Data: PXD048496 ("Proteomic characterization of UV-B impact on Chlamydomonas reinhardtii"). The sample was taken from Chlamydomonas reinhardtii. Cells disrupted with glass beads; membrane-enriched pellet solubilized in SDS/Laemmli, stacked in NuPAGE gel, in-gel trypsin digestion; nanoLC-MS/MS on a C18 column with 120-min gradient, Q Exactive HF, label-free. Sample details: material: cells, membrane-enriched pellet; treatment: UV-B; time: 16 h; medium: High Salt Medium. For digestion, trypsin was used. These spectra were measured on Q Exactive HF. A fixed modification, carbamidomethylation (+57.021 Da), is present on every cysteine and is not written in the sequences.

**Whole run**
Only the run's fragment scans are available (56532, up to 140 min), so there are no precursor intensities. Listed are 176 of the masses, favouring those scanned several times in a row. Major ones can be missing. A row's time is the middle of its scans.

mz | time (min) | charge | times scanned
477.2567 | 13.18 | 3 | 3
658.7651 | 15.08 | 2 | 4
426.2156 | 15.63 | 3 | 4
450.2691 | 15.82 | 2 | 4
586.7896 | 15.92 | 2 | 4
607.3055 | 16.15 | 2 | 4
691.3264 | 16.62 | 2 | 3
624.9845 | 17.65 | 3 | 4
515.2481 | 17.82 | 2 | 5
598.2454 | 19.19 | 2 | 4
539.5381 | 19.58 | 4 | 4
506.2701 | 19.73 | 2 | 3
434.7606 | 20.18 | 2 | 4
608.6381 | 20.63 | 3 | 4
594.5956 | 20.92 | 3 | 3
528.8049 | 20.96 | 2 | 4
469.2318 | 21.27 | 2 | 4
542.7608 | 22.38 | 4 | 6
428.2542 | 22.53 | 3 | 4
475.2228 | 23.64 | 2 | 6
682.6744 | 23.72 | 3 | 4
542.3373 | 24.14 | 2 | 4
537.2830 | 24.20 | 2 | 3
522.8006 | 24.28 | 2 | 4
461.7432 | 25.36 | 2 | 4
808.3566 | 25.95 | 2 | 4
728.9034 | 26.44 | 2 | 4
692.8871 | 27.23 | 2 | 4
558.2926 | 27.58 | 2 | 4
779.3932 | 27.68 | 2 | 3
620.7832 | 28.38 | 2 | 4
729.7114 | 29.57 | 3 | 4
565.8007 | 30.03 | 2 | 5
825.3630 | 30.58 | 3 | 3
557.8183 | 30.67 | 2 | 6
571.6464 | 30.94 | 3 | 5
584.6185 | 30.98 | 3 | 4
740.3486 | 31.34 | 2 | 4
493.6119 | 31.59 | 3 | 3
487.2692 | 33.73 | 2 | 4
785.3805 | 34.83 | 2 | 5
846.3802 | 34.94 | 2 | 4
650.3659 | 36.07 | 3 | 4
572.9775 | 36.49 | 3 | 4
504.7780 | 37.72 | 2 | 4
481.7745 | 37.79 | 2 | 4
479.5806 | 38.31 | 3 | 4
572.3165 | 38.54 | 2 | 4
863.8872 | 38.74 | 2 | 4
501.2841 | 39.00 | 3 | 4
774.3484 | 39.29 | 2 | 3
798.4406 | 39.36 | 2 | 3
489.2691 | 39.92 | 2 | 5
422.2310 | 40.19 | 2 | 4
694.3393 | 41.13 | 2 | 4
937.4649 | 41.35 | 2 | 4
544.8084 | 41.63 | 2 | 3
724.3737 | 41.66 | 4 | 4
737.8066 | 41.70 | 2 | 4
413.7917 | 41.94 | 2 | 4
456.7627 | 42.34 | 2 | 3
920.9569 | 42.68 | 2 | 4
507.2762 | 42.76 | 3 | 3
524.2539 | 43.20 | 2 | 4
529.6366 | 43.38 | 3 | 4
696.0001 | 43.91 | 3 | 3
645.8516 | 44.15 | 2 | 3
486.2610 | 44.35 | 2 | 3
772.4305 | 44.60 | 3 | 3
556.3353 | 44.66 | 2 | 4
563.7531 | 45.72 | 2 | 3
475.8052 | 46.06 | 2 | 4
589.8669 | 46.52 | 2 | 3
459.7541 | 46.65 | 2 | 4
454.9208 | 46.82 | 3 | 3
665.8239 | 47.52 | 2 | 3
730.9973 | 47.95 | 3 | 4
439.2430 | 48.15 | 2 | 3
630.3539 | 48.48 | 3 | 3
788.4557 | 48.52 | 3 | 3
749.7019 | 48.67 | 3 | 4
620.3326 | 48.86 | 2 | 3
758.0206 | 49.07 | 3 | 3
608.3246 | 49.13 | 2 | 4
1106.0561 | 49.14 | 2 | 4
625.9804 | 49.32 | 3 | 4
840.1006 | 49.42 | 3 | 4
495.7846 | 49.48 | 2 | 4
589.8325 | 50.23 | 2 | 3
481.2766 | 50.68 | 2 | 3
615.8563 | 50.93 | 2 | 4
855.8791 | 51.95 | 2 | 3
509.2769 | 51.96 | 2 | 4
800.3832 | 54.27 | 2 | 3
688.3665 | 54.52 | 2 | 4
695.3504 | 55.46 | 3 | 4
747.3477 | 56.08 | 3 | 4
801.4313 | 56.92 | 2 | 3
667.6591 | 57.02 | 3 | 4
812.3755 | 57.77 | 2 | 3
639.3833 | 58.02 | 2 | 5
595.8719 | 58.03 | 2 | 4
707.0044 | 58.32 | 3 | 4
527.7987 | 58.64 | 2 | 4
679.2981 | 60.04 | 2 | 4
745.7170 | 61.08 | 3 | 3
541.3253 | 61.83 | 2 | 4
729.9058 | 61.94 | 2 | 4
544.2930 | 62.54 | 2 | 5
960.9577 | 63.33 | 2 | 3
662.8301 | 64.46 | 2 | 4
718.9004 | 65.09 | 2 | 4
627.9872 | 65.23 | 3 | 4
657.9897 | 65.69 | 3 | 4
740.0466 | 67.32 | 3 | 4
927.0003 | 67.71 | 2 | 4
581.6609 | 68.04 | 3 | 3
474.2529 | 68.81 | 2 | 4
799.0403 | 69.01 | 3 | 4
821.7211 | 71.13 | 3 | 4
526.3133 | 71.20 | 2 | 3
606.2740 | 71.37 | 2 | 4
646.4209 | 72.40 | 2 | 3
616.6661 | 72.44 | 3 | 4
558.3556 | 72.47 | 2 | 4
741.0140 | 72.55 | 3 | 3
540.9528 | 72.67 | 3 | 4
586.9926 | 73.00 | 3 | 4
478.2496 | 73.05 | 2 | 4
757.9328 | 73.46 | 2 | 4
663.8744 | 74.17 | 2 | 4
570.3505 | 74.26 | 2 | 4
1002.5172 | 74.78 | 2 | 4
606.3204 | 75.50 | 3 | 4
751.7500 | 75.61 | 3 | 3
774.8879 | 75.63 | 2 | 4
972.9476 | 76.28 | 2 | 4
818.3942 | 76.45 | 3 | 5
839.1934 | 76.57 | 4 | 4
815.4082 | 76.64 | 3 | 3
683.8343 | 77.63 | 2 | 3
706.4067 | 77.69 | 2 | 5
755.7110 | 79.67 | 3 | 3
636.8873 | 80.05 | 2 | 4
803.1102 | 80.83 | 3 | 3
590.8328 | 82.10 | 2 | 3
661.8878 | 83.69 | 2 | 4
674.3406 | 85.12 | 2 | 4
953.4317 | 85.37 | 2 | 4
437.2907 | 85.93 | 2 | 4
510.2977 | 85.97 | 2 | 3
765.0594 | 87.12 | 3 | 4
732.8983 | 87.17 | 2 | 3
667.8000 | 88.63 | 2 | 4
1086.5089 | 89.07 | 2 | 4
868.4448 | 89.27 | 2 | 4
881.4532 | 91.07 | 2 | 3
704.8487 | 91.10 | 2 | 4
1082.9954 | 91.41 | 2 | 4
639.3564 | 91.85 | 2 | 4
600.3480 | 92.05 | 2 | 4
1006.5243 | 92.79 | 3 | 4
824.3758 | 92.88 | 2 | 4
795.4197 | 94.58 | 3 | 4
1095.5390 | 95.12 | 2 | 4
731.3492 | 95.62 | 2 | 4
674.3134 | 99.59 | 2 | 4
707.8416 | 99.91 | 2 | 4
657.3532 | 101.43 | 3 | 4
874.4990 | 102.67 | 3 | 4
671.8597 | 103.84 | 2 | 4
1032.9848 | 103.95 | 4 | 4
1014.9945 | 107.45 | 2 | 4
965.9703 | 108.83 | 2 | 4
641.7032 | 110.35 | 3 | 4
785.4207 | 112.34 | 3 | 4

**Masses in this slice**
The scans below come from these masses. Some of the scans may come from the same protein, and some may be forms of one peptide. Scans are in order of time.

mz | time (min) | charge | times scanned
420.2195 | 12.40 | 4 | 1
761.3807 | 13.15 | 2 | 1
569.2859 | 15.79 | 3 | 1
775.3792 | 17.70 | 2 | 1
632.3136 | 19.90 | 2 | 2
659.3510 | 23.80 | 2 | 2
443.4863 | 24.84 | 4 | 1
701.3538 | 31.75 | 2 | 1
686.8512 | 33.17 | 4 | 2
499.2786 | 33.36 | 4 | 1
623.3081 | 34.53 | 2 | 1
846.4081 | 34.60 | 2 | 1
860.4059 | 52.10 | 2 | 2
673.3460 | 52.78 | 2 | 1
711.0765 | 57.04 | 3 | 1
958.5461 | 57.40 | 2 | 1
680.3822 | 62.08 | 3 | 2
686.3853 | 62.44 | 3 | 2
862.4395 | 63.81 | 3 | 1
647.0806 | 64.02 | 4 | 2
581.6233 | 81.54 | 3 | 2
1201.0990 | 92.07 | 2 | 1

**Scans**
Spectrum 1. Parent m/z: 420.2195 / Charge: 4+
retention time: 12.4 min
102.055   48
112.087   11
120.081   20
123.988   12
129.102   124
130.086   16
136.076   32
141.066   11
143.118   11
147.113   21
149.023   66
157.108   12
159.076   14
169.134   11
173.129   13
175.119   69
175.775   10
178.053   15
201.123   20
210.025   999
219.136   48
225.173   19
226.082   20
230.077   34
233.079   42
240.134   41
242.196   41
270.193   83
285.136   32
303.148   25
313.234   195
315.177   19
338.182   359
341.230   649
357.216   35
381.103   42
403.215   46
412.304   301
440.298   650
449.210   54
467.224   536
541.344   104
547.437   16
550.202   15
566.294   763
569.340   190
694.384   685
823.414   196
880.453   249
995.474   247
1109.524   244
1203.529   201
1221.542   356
Matched peaks: 175.12: y1, 338.18: y2, 467.22: y3, 566.29: y4, 694.38: y5, 880.45: y7, 995.47: y8, 1109.52: y9, 270.19: b2, 341.23: b3, 440.30: b4, 569.34: b5, 157.11: y1-H2O, 449.21: y3-H2O, 403.22: y6-H2O 2+, 1221.54: y10-NH3, 242.20: a2, 313.23: a3, 412.30: a4, 541.34: a5, 230.08: int. ND, 357.22: int. EKV, 102.06: E immonium, 112.09: R-NH3 immonium, 136.08: Y immonium
Peptide matches:
1. RIAVENDGEKVEYR (very high, 99%)

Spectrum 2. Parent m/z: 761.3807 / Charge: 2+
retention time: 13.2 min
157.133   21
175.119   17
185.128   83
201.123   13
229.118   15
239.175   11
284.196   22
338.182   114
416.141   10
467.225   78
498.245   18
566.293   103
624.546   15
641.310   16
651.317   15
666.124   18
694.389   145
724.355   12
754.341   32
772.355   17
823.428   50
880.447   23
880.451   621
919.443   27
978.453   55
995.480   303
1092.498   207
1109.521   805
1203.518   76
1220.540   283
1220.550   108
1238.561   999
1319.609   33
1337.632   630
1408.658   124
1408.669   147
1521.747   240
Relative to scan 1, the neutral mass is about 156.10 Da lighter. The peaks in common include scan 1's y1, y2, y3, y4, y5, y7, y8 and y9. Moved by the same mass: scan 1's b3 to 185.13 (b2 here), b4 to 284.20 (b3 here).
Matched peaks: 175.12: y1, 338.18: y2, 467.23: y3, 566.29: y4, 694.39: y5, 823.43: y6, 880.45: y7, 995.48: y8, 498.25: y8 2+, 1109.52: y9, 1238.56: y10, 1337.63: y11, 1408.67: y12, 185.13: b2, 284.20: b3, 978.45: y8-NH3, 1092.50: y9-NH3, 1220.55: y10-H2O, 1319.61: y11-H2O, 157.13: a2, 1521.75: precursor, 201.12: int. VE-CO, 229.12: int. VE, 416.14: int. ENDG
Peptide matches:
1. IAVENDGEKVEYR (very high, 99%)

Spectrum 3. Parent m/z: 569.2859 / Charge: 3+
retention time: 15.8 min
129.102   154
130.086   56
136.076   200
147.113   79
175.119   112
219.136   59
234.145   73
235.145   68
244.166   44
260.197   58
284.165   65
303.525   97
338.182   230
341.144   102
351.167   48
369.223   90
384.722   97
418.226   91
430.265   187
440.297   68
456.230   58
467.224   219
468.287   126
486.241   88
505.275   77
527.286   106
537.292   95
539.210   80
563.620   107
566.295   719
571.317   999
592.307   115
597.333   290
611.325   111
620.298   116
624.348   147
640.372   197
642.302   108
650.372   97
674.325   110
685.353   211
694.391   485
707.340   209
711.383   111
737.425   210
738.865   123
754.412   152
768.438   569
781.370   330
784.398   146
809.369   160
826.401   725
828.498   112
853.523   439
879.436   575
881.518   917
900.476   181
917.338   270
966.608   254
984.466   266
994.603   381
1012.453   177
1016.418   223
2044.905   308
Compared with scan 1, the neutral mass is about 27.99 Da heavier. Recurring here: that scan's y1, y2, y3, y4 and y5. Shifted by that mass: that scan's b3 to 369.22, b4 to 468.29, b5 to 597.33.
Matched peaks: 175.12: y1, 338.18: y2, 467.22: y3, 566.30: y4, 694.39: y5, 369.22: b3, 468.29: b4, 597.33: b5, 711.38: b6, 826.40: b7, 1012.45: b9, 809.37: b7-NH3, 611.33: b11-H2O 2+, 440.30: a4, 984.47: a9, 563.62: precursor-NH3 3+, 136.08: Y immonium
Peptide matches:
1. (fo)-RIAVENDGEKVEYR (low, 60%)

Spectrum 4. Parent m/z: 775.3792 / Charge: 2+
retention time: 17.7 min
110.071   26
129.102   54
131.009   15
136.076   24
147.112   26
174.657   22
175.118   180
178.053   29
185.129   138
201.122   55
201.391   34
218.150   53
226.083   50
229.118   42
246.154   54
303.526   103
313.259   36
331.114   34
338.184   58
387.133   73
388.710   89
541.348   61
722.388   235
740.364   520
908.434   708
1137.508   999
Relative to scan 2, the neutral mass is about 28.00 Da heavier. Shared peaks include that scan's b2, y1 and y2. Shifted by that mass: that scan's y5 to 722.39, y7 to 908.43, y9 to 1137.51.
Matched peaks: 175.12: y1, 338.18: y2, 722.39: y5, 908.43: y7, 1137.51: y9, 185.13: b2, 201.12: int. VE-CO, 229.12: int. VE, 136.08: Y immonium
Peptide matches:
1. IAVENDGEK(fo)VEYR (high, 90%)

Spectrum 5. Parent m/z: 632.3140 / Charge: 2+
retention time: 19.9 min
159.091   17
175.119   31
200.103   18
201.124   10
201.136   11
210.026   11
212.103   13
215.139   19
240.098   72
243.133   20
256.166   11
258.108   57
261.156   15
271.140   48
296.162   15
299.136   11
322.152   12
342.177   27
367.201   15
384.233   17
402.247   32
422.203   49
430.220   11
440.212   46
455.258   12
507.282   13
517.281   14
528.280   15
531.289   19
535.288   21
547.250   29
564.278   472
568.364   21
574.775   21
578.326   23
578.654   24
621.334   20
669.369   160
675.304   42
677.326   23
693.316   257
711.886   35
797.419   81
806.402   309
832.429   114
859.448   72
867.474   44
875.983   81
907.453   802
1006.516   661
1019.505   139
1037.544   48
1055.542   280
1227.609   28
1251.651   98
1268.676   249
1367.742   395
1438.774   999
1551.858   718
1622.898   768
Matched peaks: 175.12: y1, 564.28: y4, 693.32: y5, 806.40: y6, 907.45: y7, 1006.52: y8, 258.11: b2, 547.25: y4-NH3, 675.30: y5-H2O, 240.10: b2-H2O, 440.21: b4-H2O
Peptide matches:
1. EQVTLEPYER (very high, 99%)

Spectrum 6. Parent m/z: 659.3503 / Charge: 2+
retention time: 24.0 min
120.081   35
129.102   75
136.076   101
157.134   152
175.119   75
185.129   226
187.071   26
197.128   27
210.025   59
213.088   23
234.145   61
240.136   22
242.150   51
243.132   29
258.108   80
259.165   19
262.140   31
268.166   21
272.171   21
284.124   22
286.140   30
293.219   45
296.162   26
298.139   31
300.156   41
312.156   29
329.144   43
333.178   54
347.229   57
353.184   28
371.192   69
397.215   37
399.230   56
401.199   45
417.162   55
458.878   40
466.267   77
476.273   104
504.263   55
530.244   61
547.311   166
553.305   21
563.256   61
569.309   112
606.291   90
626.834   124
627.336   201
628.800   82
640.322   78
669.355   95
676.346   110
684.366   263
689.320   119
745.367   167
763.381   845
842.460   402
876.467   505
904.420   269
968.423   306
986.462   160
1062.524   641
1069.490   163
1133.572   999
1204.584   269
Matched peaks: 234.15: y2, 347.23: y3, 476.27: y4, 547.31: y5, 676.35: y6, 763.38: y7, 876.47: y8, 1062.52: y10, 1133.57: y11, 1204.58: y12, 185.13: b2, 129.10: y1-H2O, 745.37: y7-H2O, 157.13: a2, 187.07: int. GE, 243.13: int. EL, 258.11: int. AGE, 300.16: int. GEL, 329.14: int. AAGE, 371.19: int. AGEL, 417.16: int. SEAE
Peptide matches:
1. LAAGELSEAELSK (very high, 99%)

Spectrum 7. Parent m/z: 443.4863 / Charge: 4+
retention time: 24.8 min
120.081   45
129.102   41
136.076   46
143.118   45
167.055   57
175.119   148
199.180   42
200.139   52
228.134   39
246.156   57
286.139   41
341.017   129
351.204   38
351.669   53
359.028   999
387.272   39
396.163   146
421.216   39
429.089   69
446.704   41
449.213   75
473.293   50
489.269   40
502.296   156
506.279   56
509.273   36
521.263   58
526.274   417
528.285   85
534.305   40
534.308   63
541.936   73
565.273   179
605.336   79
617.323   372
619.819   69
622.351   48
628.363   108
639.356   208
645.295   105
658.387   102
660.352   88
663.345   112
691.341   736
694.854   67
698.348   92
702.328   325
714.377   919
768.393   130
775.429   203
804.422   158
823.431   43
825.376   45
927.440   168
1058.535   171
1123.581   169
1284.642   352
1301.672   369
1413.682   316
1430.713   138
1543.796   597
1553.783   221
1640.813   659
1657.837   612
Matched peaks: 175.12: y1, 1058.54: y8, 1301.67: y10, 1430.71: y11, 1543.80: y12, 1657.84: y13, 228.13: b2, 663.35: b11 2+, 645.30: y5-NH3, 521.26: y8-NH3 2+, 1284.64: y10-NH3, 1413.68: y11-NH3, 1640.81: y13-NH3, 200.14: a2
Peptide matches:
1. INLESRPWISERDR (very high, 98%)

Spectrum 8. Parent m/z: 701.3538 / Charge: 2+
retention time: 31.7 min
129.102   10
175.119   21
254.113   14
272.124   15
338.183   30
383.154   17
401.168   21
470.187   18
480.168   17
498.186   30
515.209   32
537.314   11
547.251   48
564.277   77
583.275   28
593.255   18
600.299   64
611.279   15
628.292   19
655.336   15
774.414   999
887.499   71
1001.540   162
Matched peaks: 175.12: y1, 338.18: y2, 564.28: y4, 774.41: y6, 887.50: y7, 1001.54: y8, 272.12: b2, 401.17: b3, 515.21: b4, 628.29: b5, 547.25: y4-NH3, 254.11: b2-H2O, 383.15: b3-H2O, 498.19: b4-NH3, 129.10: a1, 600.30: a5
Peptide matches:
1. (fo)-KDENIPLPEYR (moderate, 75%)

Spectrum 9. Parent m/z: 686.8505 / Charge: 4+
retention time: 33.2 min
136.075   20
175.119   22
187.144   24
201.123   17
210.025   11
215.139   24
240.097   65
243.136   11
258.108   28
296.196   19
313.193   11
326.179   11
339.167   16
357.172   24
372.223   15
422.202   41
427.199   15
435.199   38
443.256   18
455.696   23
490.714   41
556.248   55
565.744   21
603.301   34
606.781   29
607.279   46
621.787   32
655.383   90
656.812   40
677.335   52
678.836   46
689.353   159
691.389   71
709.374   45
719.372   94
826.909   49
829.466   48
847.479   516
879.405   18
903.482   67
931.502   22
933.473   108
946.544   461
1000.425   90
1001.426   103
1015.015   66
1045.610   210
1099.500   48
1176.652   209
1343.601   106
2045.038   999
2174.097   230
Against scan 5, this peptide measures about 1480.76 Da heavier. Recurring here: that scan's b2. Shifted by that mass: that scan's y4 to 2045.04 (y18 here), y5 to 2174.10 (y19 here).
Matched peaks: 372.22: y4, 691.39: y6, 847.48: y8, 946.54: y9, 1045.61: y10, 1176.65: y11, 2045.04: y18, 2174.10: y19, 258.11: b2, 357.17: b3, 240.10: b2-H2O, 339.17: b3-H2O, 1343.60: b11-NH3, 187.14: int. TL-CO, 201.12: int. VT, 215.14: int. TL, 243.14: int. LE, 136.08: Y immonium
Peptide matches:
1. EQVTLEPYERDHAMVVGVYRPAGK (high, 90%)

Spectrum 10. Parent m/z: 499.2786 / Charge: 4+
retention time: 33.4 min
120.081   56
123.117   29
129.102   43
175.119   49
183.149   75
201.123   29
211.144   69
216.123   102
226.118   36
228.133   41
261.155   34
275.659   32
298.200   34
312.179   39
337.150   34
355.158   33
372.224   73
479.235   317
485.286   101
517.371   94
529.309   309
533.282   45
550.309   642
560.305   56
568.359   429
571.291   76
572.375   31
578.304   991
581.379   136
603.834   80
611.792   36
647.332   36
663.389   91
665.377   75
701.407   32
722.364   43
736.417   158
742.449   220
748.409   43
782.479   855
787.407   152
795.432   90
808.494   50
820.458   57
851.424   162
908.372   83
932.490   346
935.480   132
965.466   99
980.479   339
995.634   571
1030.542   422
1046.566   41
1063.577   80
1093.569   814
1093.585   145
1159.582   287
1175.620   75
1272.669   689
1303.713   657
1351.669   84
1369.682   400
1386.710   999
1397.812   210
Matched peaks: 372.22: y3, 665.38: y5, 736.42: y6, 980.48: y8, 1093.57: y9, 603.83: y10 2+, 1303.71: y11, 479.24: b4, 578.30: b5, 129.10: y1-H2O, 550.31: a5
Peptide matches:
1. (pyro)-QRPNVIPIIEDARHPQK (very high, 99%)

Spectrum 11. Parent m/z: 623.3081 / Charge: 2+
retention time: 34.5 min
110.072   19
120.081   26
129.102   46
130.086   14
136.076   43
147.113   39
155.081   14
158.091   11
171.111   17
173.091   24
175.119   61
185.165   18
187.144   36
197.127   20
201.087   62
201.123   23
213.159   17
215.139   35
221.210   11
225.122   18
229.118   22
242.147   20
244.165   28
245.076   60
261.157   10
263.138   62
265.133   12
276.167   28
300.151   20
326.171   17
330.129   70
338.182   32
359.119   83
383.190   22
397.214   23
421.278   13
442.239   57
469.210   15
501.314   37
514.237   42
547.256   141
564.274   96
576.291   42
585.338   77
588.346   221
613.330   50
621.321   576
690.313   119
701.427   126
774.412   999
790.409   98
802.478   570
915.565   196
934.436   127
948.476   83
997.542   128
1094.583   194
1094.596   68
Matched peaks: 175.12: y1, 338.18: y2, 564.27: y4, 774.41: y6, 245.08: b2, 359.12: b3, 158.09: y1-NH3, 421.28: int. IPLP, 136.08: Y immonium
Peptide matches:
1. DENIPLPEYR (very high, 98%)
Probable co-eluting peptide: AEEITISGGLVR [z=2] - 201.09: b2, 330.13: b3, 501.31: y5, 588.35: y6, 701.43: y7, 802.48: y8, 915.57: y9

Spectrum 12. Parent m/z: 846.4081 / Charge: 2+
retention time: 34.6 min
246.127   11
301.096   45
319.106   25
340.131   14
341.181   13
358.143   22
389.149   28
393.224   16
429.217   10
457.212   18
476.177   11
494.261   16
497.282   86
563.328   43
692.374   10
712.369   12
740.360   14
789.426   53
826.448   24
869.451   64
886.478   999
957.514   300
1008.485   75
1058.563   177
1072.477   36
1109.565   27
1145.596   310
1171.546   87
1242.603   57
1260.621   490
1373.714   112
Matched peaks: 393.22: y3, 563.33: y5, 692.37: y6, 789.43: y7, 886.48: y8, 957.51: y9, 1058.56: y10, 1145.60: y11, 1260.62: y12, 1373.71: y13, 319.11: b3, 869.45: y8-NH3, 1242.60: y12-H2O, 301.10: b3-H2O, 389.15: int. CID, 476.18: int. SCID, 494.26: int. PPEAV
Peptide matches:
1. ASCIDSTAPPEAVFAR (very high, 99%)

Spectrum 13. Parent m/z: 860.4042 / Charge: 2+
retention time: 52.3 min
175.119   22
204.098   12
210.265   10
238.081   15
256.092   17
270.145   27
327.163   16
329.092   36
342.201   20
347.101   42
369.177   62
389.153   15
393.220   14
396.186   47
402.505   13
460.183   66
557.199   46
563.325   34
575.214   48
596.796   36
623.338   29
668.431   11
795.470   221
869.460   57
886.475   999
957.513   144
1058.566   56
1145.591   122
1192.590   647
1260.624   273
Relative to scan 12, the neutral mass is about 27.99 Da heavier. Shared peaks include that scan's y3, y5, y8, y9, y10, y11 and y12. Shifted by that mass: scan 12's b3 to 347.10.
Matched peaks: 175.12: y1, 393.22: y3, 563.33: y5, 886.48: y8, 957.51: y9, 1058.57: y10, 1145.59: y11, 1260.62: y12, 347.10: b3, 460.18: b4, 575.21: b5, 869.46: y8-NH3, 329.09: b3-H2O, 557.20: b5-H2O, 270.15: int. TAP
Peptide matches:
1. (fo)-ASCIDSTAPPEAVFAR (high, 85%)

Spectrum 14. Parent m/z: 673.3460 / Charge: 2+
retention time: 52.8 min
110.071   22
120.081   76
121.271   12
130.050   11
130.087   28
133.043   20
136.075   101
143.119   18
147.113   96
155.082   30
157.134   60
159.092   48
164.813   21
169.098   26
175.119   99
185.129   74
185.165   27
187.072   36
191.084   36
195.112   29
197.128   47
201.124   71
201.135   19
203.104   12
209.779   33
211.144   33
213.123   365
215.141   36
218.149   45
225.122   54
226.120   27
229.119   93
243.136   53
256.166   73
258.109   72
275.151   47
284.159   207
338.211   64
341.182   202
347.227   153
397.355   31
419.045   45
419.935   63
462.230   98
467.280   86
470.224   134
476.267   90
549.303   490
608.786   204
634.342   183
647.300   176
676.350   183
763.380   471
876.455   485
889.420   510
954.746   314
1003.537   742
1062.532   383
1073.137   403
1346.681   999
Compared with scan 6, this peptide measures about 27.99 Da heavier. The peaks in common include scan 6's y3, y4, y6, y7, y8 and y10. Shifted by that mass: that scan's b2 to 213.12.
Matched peaks: 147.11: y1, 347.23: y3, 476.27: y4, 676.35: y6, 763.38: y7, 876.46: y8, 1062.53: y10, 213.12: b2, 284.16: b3, 341.18: b4, 470.22: b5, 130.09: y1-NH3, 195.11: b2-H2O, 185.13: a2, 256.17: a3, 258.11: int. AGE
Peptide matches:
1. (fo)-LAAGELSEAELSK (high, 90%)

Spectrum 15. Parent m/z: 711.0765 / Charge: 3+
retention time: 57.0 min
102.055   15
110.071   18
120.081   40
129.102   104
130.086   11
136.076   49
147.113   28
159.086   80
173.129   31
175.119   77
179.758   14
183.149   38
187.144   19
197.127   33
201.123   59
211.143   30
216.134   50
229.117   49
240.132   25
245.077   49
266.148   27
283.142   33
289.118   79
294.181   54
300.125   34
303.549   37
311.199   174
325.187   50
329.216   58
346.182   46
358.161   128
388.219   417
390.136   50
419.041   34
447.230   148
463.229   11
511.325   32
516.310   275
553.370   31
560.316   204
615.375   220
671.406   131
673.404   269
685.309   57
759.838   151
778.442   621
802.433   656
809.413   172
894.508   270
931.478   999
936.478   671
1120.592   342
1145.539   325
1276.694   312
Matched peaks: 147.11: y1, 388.22: y4, 516.31: y5, 615.38: y6, 778.44: y7, 1120.59: y10, 1276.69: y12, 216.13: b2, 329.22: b3, 671.41: b7, 129.10: y1-H2O, 130.09: y1-NH3, 136.08: Y immonium
Peptide matches:
1. SKLAASILAGVDNIYVKPGSK (very high, 99%)

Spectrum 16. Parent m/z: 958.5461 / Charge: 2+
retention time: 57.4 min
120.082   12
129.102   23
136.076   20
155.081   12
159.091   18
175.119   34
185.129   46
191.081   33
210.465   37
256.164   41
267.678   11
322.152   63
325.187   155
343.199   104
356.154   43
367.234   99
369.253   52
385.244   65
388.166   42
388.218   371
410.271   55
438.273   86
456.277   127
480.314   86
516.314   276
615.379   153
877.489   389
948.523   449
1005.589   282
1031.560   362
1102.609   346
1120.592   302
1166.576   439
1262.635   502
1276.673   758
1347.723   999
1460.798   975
Relative to scan 15, the neutral mass is about 215.13 Da lighter. Shared peaks include that scan's y4, y5, y6, y10 and y12. Shifted by that mass: that scan's b7 to 456.28 (b5 here).
Matched peaks: 388.22: y4, 516.31: y5, 615.38: y6, 1005.59: y9, 1120.59: y10, 1276.67: y12, 1347.72: y13, 1460.80: y14, 185.13: b2, 256.16: b3, 343.20: b4, 456.28: b5, 129.10: y1-H2O, 1102.61: y10-H2O, 325.19: b4-H2O, 438.27: b5-H2O, 155.08: int. PG, 385.24: int. ASIL, 136.08: Y immonium
Peptide matches:
1. LAASILAGVDNIYVKPGSK (very high, 99%)

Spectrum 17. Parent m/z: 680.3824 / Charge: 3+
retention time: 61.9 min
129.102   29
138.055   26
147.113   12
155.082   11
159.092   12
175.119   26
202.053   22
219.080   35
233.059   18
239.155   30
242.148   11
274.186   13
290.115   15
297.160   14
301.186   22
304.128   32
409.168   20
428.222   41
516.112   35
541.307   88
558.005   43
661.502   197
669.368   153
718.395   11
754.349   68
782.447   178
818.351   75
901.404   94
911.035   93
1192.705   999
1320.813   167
Matched peaks: 175.12: y1, 428.22: y4, 541.31: y5, 669.37: y6, 782.45: y7, 1192.71: y11, 1320.81: y12, 911.04: y18 2+, 219.08: b2, 290.12: b3, 155.08: b2-CH4SO, 242.15: int. LQ, 301.19: int. TAK
Peptide matches:
1. AM(ox)ATGVTAKPVTILQIVD(-h2o)GR (low, 40%)

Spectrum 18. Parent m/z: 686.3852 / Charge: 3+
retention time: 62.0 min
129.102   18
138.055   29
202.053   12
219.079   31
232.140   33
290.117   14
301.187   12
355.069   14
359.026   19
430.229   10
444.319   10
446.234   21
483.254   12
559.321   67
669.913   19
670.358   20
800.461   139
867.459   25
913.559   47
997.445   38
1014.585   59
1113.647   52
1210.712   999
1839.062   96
Matched peaks: 232.14: y2, 446.23: y4, 559.32: y5, 800.46: y7, 913.56: y8, 1014.59: y9, 1113.65: y10, 1210.71: y11, 669.91: y12 2+, 1839.06: y18, 219.08: b2, 290.12: b3, 670.36: y6-NH3, 483.25: b6-CH4SO, 301.19: int. TAK
Peptide matches:
1. AM(ox)ATGVTAKPVTILQIVDGR (very high, 99%)

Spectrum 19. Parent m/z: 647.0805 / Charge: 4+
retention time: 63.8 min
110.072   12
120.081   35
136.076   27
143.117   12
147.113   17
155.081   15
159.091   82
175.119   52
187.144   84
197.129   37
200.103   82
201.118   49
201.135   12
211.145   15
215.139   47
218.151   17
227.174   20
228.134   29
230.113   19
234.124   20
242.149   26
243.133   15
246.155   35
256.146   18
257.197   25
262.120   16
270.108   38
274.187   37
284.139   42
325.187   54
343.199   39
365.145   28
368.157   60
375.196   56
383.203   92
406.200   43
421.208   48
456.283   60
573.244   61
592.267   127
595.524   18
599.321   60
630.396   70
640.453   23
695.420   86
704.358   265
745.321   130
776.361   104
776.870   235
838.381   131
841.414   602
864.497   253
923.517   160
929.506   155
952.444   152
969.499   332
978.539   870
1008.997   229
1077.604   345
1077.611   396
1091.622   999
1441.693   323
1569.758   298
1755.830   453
Matched peaks: 175.12: y1, 246.16: y2, 375.20: y3, 704.36: y6, 841.41: y7, 421.21: y7 2+, 969.50: y8, 599.32: y10 2+, 1441.69: y12, 1569.76: y13, 1755.83: y14, 215.14: b2, 343.20: b3, 456.28: b4, 776.36: y13-H2O 2+, 776.87: y13-NH3 2+, 197.13: b2-H2O, 325.19: b3-H2O, 187.14: a2, 110.07: H immonium, 120.08: F immonium, 159.09: W immonium
Peptide matches:
1. LTQLINFWQDEEVKHTVEEAR (very high, 99%)

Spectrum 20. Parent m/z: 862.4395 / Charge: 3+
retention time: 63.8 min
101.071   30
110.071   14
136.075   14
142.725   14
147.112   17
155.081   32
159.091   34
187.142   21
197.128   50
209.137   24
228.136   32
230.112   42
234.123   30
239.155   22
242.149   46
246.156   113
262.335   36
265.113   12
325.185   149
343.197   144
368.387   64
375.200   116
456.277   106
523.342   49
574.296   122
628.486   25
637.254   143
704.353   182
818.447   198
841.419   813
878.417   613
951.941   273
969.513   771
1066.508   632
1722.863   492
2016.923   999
The same neutral mass as scan 19, at another charge and at about the same time. The peaks in common include scan 19's b3, b4, y2, y3, y6, y7 and y8.
Matched peaks: 246.16: y2, 375.20: y3, 704.35: y6, 841.42: y7, 969.51: y8, 878.42: y14 2+, 951.94: y15 2+, 2016.92: y16, 343.20: b3, 456.28: b4, 197.13: b2-H2O, 325.19: b3-H2O, 187.14: a2, 228.14: int. IN, 230.11: int. TQ, 242.15: int. QL, 101.07: Q immonium, 110.07: H immonium, 159.09: W immonium
Peptide matches:
1. LTQLINFWQDEEVKHTVEEAR (very high, 99%)

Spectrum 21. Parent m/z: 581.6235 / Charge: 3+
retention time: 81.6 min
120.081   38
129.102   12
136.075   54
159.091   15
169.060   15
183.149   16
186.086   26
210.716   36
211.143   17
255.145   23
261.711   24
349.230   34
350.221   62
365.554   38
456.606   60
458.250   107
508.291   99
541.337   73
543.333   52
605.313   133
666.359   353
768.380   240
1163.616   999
Matched peaks: 458.25: y3, 605.31: y4, 768.38: y5, 186.09: b2, 255.15: y2-NH3, 169.06: b2-NH3, 666.36: b7-NH3, 120.08: F immonium, 136.08: Y immonium, 159.09: W immonium
Peptide matches:
1. GQVSPLTEYYFWPR (high, 90%)

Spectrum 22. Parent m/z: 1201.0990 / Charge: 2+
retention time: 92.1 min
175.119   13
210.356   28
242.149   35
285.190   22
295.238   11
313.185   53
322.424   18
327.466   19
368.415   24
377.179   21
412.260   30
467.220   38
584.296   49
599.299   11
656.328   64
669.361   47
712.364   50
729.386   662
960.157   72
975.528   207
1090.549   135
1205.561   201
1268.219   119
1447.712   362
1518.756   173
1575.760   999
Matched peaks: 175.12: y1, 377.18: y3, 729.39: y7, 975.53: y9, 1090.55: y10, 1205.56: y11, 1447.71: y13, 1518.76: y14, 1575.76: y15, 242.15: b3, 313.19: b4, 412.26: b5, 584.30: b7, 712.36: y7-NH3, 285.19: a4
Peptide matches:
1. VAAAVGDLEGAELDDFVPALASDR (very high, 99%)

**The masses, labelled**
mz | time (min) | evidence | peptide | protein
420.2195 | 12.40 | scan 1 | RIAVENDGEKVEYR | rRNA 2'-O-methyltransferase fibrillarin (A8IA86)
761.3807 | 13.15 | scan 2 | IAVENDGEKVEYR | rRNA 2'-O-methyltransferase fibrillarin (A8IA86)
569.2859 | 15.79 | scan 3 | (fo)-RIAVENDGEKVEYR (uncertain) | rRNA 2'-O-methyltransferase fibrillarin (A8IA86), if the peptide is right
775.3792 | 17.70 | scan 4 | IAVENDGEK(fo)VEYR | rRNA 2'-O-methyltransferase fibrillarin (A8IA86)
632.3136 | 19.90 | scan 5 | EQVTLEPYER | rRNA 2'-O-methyltransferase fibrillarin (A8IA86)
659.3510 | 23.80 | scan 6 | LAAGELSEAELSK | 30S ribosomal protein 3, chloroplastic (A8I8A3)
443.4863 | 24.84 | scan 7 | INLESRPWISERDR | 30S ribosomal protein 3, chloroplastic (A8I8A3)
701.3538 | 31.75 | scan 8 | (fo)-KDENIPLPEYR (uncertain) | 30S ribosomal protein 3, chloroplastic (A8I8A3), if the peptide is right
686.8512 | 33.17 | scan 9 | EQVTLEPYERDHAMVVGVYRPAGK | rRNA 2'-O-methyltransferase fibrillarin (A8IA86)
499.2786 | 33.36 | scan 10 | (pyro)-QRPNVIPIIEDARHPQK | rRNA 2'-O-methyltransferase fibrillarin (A8IA86)
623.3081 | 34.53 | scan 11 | DENIPLPEYR | 30S ribosomal protein 3, chloroplastic (A8I8A3)
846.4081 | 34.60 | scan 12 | ASCIDSTAPPEAVFAR | rRNA 2'-O-methyltransferase fibrillarin (A8IA86)
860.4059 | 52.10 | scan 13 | (fo)-ASCIDSTAPPEAVFAR | rRNA 2'-O-methyltransferase fibrillarin (A8IA86)
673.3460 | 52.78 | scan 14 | (fo)-LAAGELSEAELSK | 30S ribosomal protein 3, chloroplastic (A8I8A3)
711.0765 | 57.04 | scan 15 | SKLAASILAGVDNIYVKPGSK | rRNA 2'-O-methyltransferase fibrillarin (A8IA86)
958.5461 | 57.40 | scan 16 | LAASILAGVDNIYVKPGSK | rRNA 2'-O-methyltransferase fibrillarin (A8IA86)
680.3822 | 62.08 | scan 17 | AM(ox)ATGVTAKPVTILQIVD(-h2o)GR (only a guess) | Lhl3, if the peptide is right
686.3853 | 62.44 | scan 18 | AM(ox)ATGVTAKPVTILQIVDGR | Lhl3
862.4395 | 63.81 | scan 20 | LTQLINFWQDEEVKHTVEEAR | 30S ribosomal protein 3, chloroplastic (A8I8A3)
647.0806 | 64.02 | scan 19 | LTQLINFWQDEEVKHTVEEAR | 30S ribosomal protein 3, chloroplastic (A8I8A3)
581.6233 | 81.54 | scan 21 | GQVSPLTEYYFWPR | 30S ribosomal protein 3, chloroplastic (A8I8A3)
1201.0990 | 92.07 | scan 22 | VAAAVGDLEGAELDDFVPALASDR | 30S ribosomal protein 3, chloroplastic (A8I8A3)

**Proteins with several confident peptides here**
- Scans 1, 2, 4, 5, 9, 10, 12, 13, 15 and 16: 8 peptides of rRNA 2'-O-methyltransferase fibrillarin (CHLRE_02g077300v5, A8IA86). These scans cover residues 116-129, 136-156, 200-216, 260-275 and 289-312 of its 315 residues. Scan 3 may belong here too.
- Scans 6, 7, 11, 14, 19, 20, 21 and 22: 6 peptides of 30S ribosomal protein 3, chloroplastic (CHLRE_02g083950v5, A8I8A3). These scans cover residues 114-150, 195-204, 225-238, 247-260 and 267-287 of its 298 residues. Scan 8 may belong here too.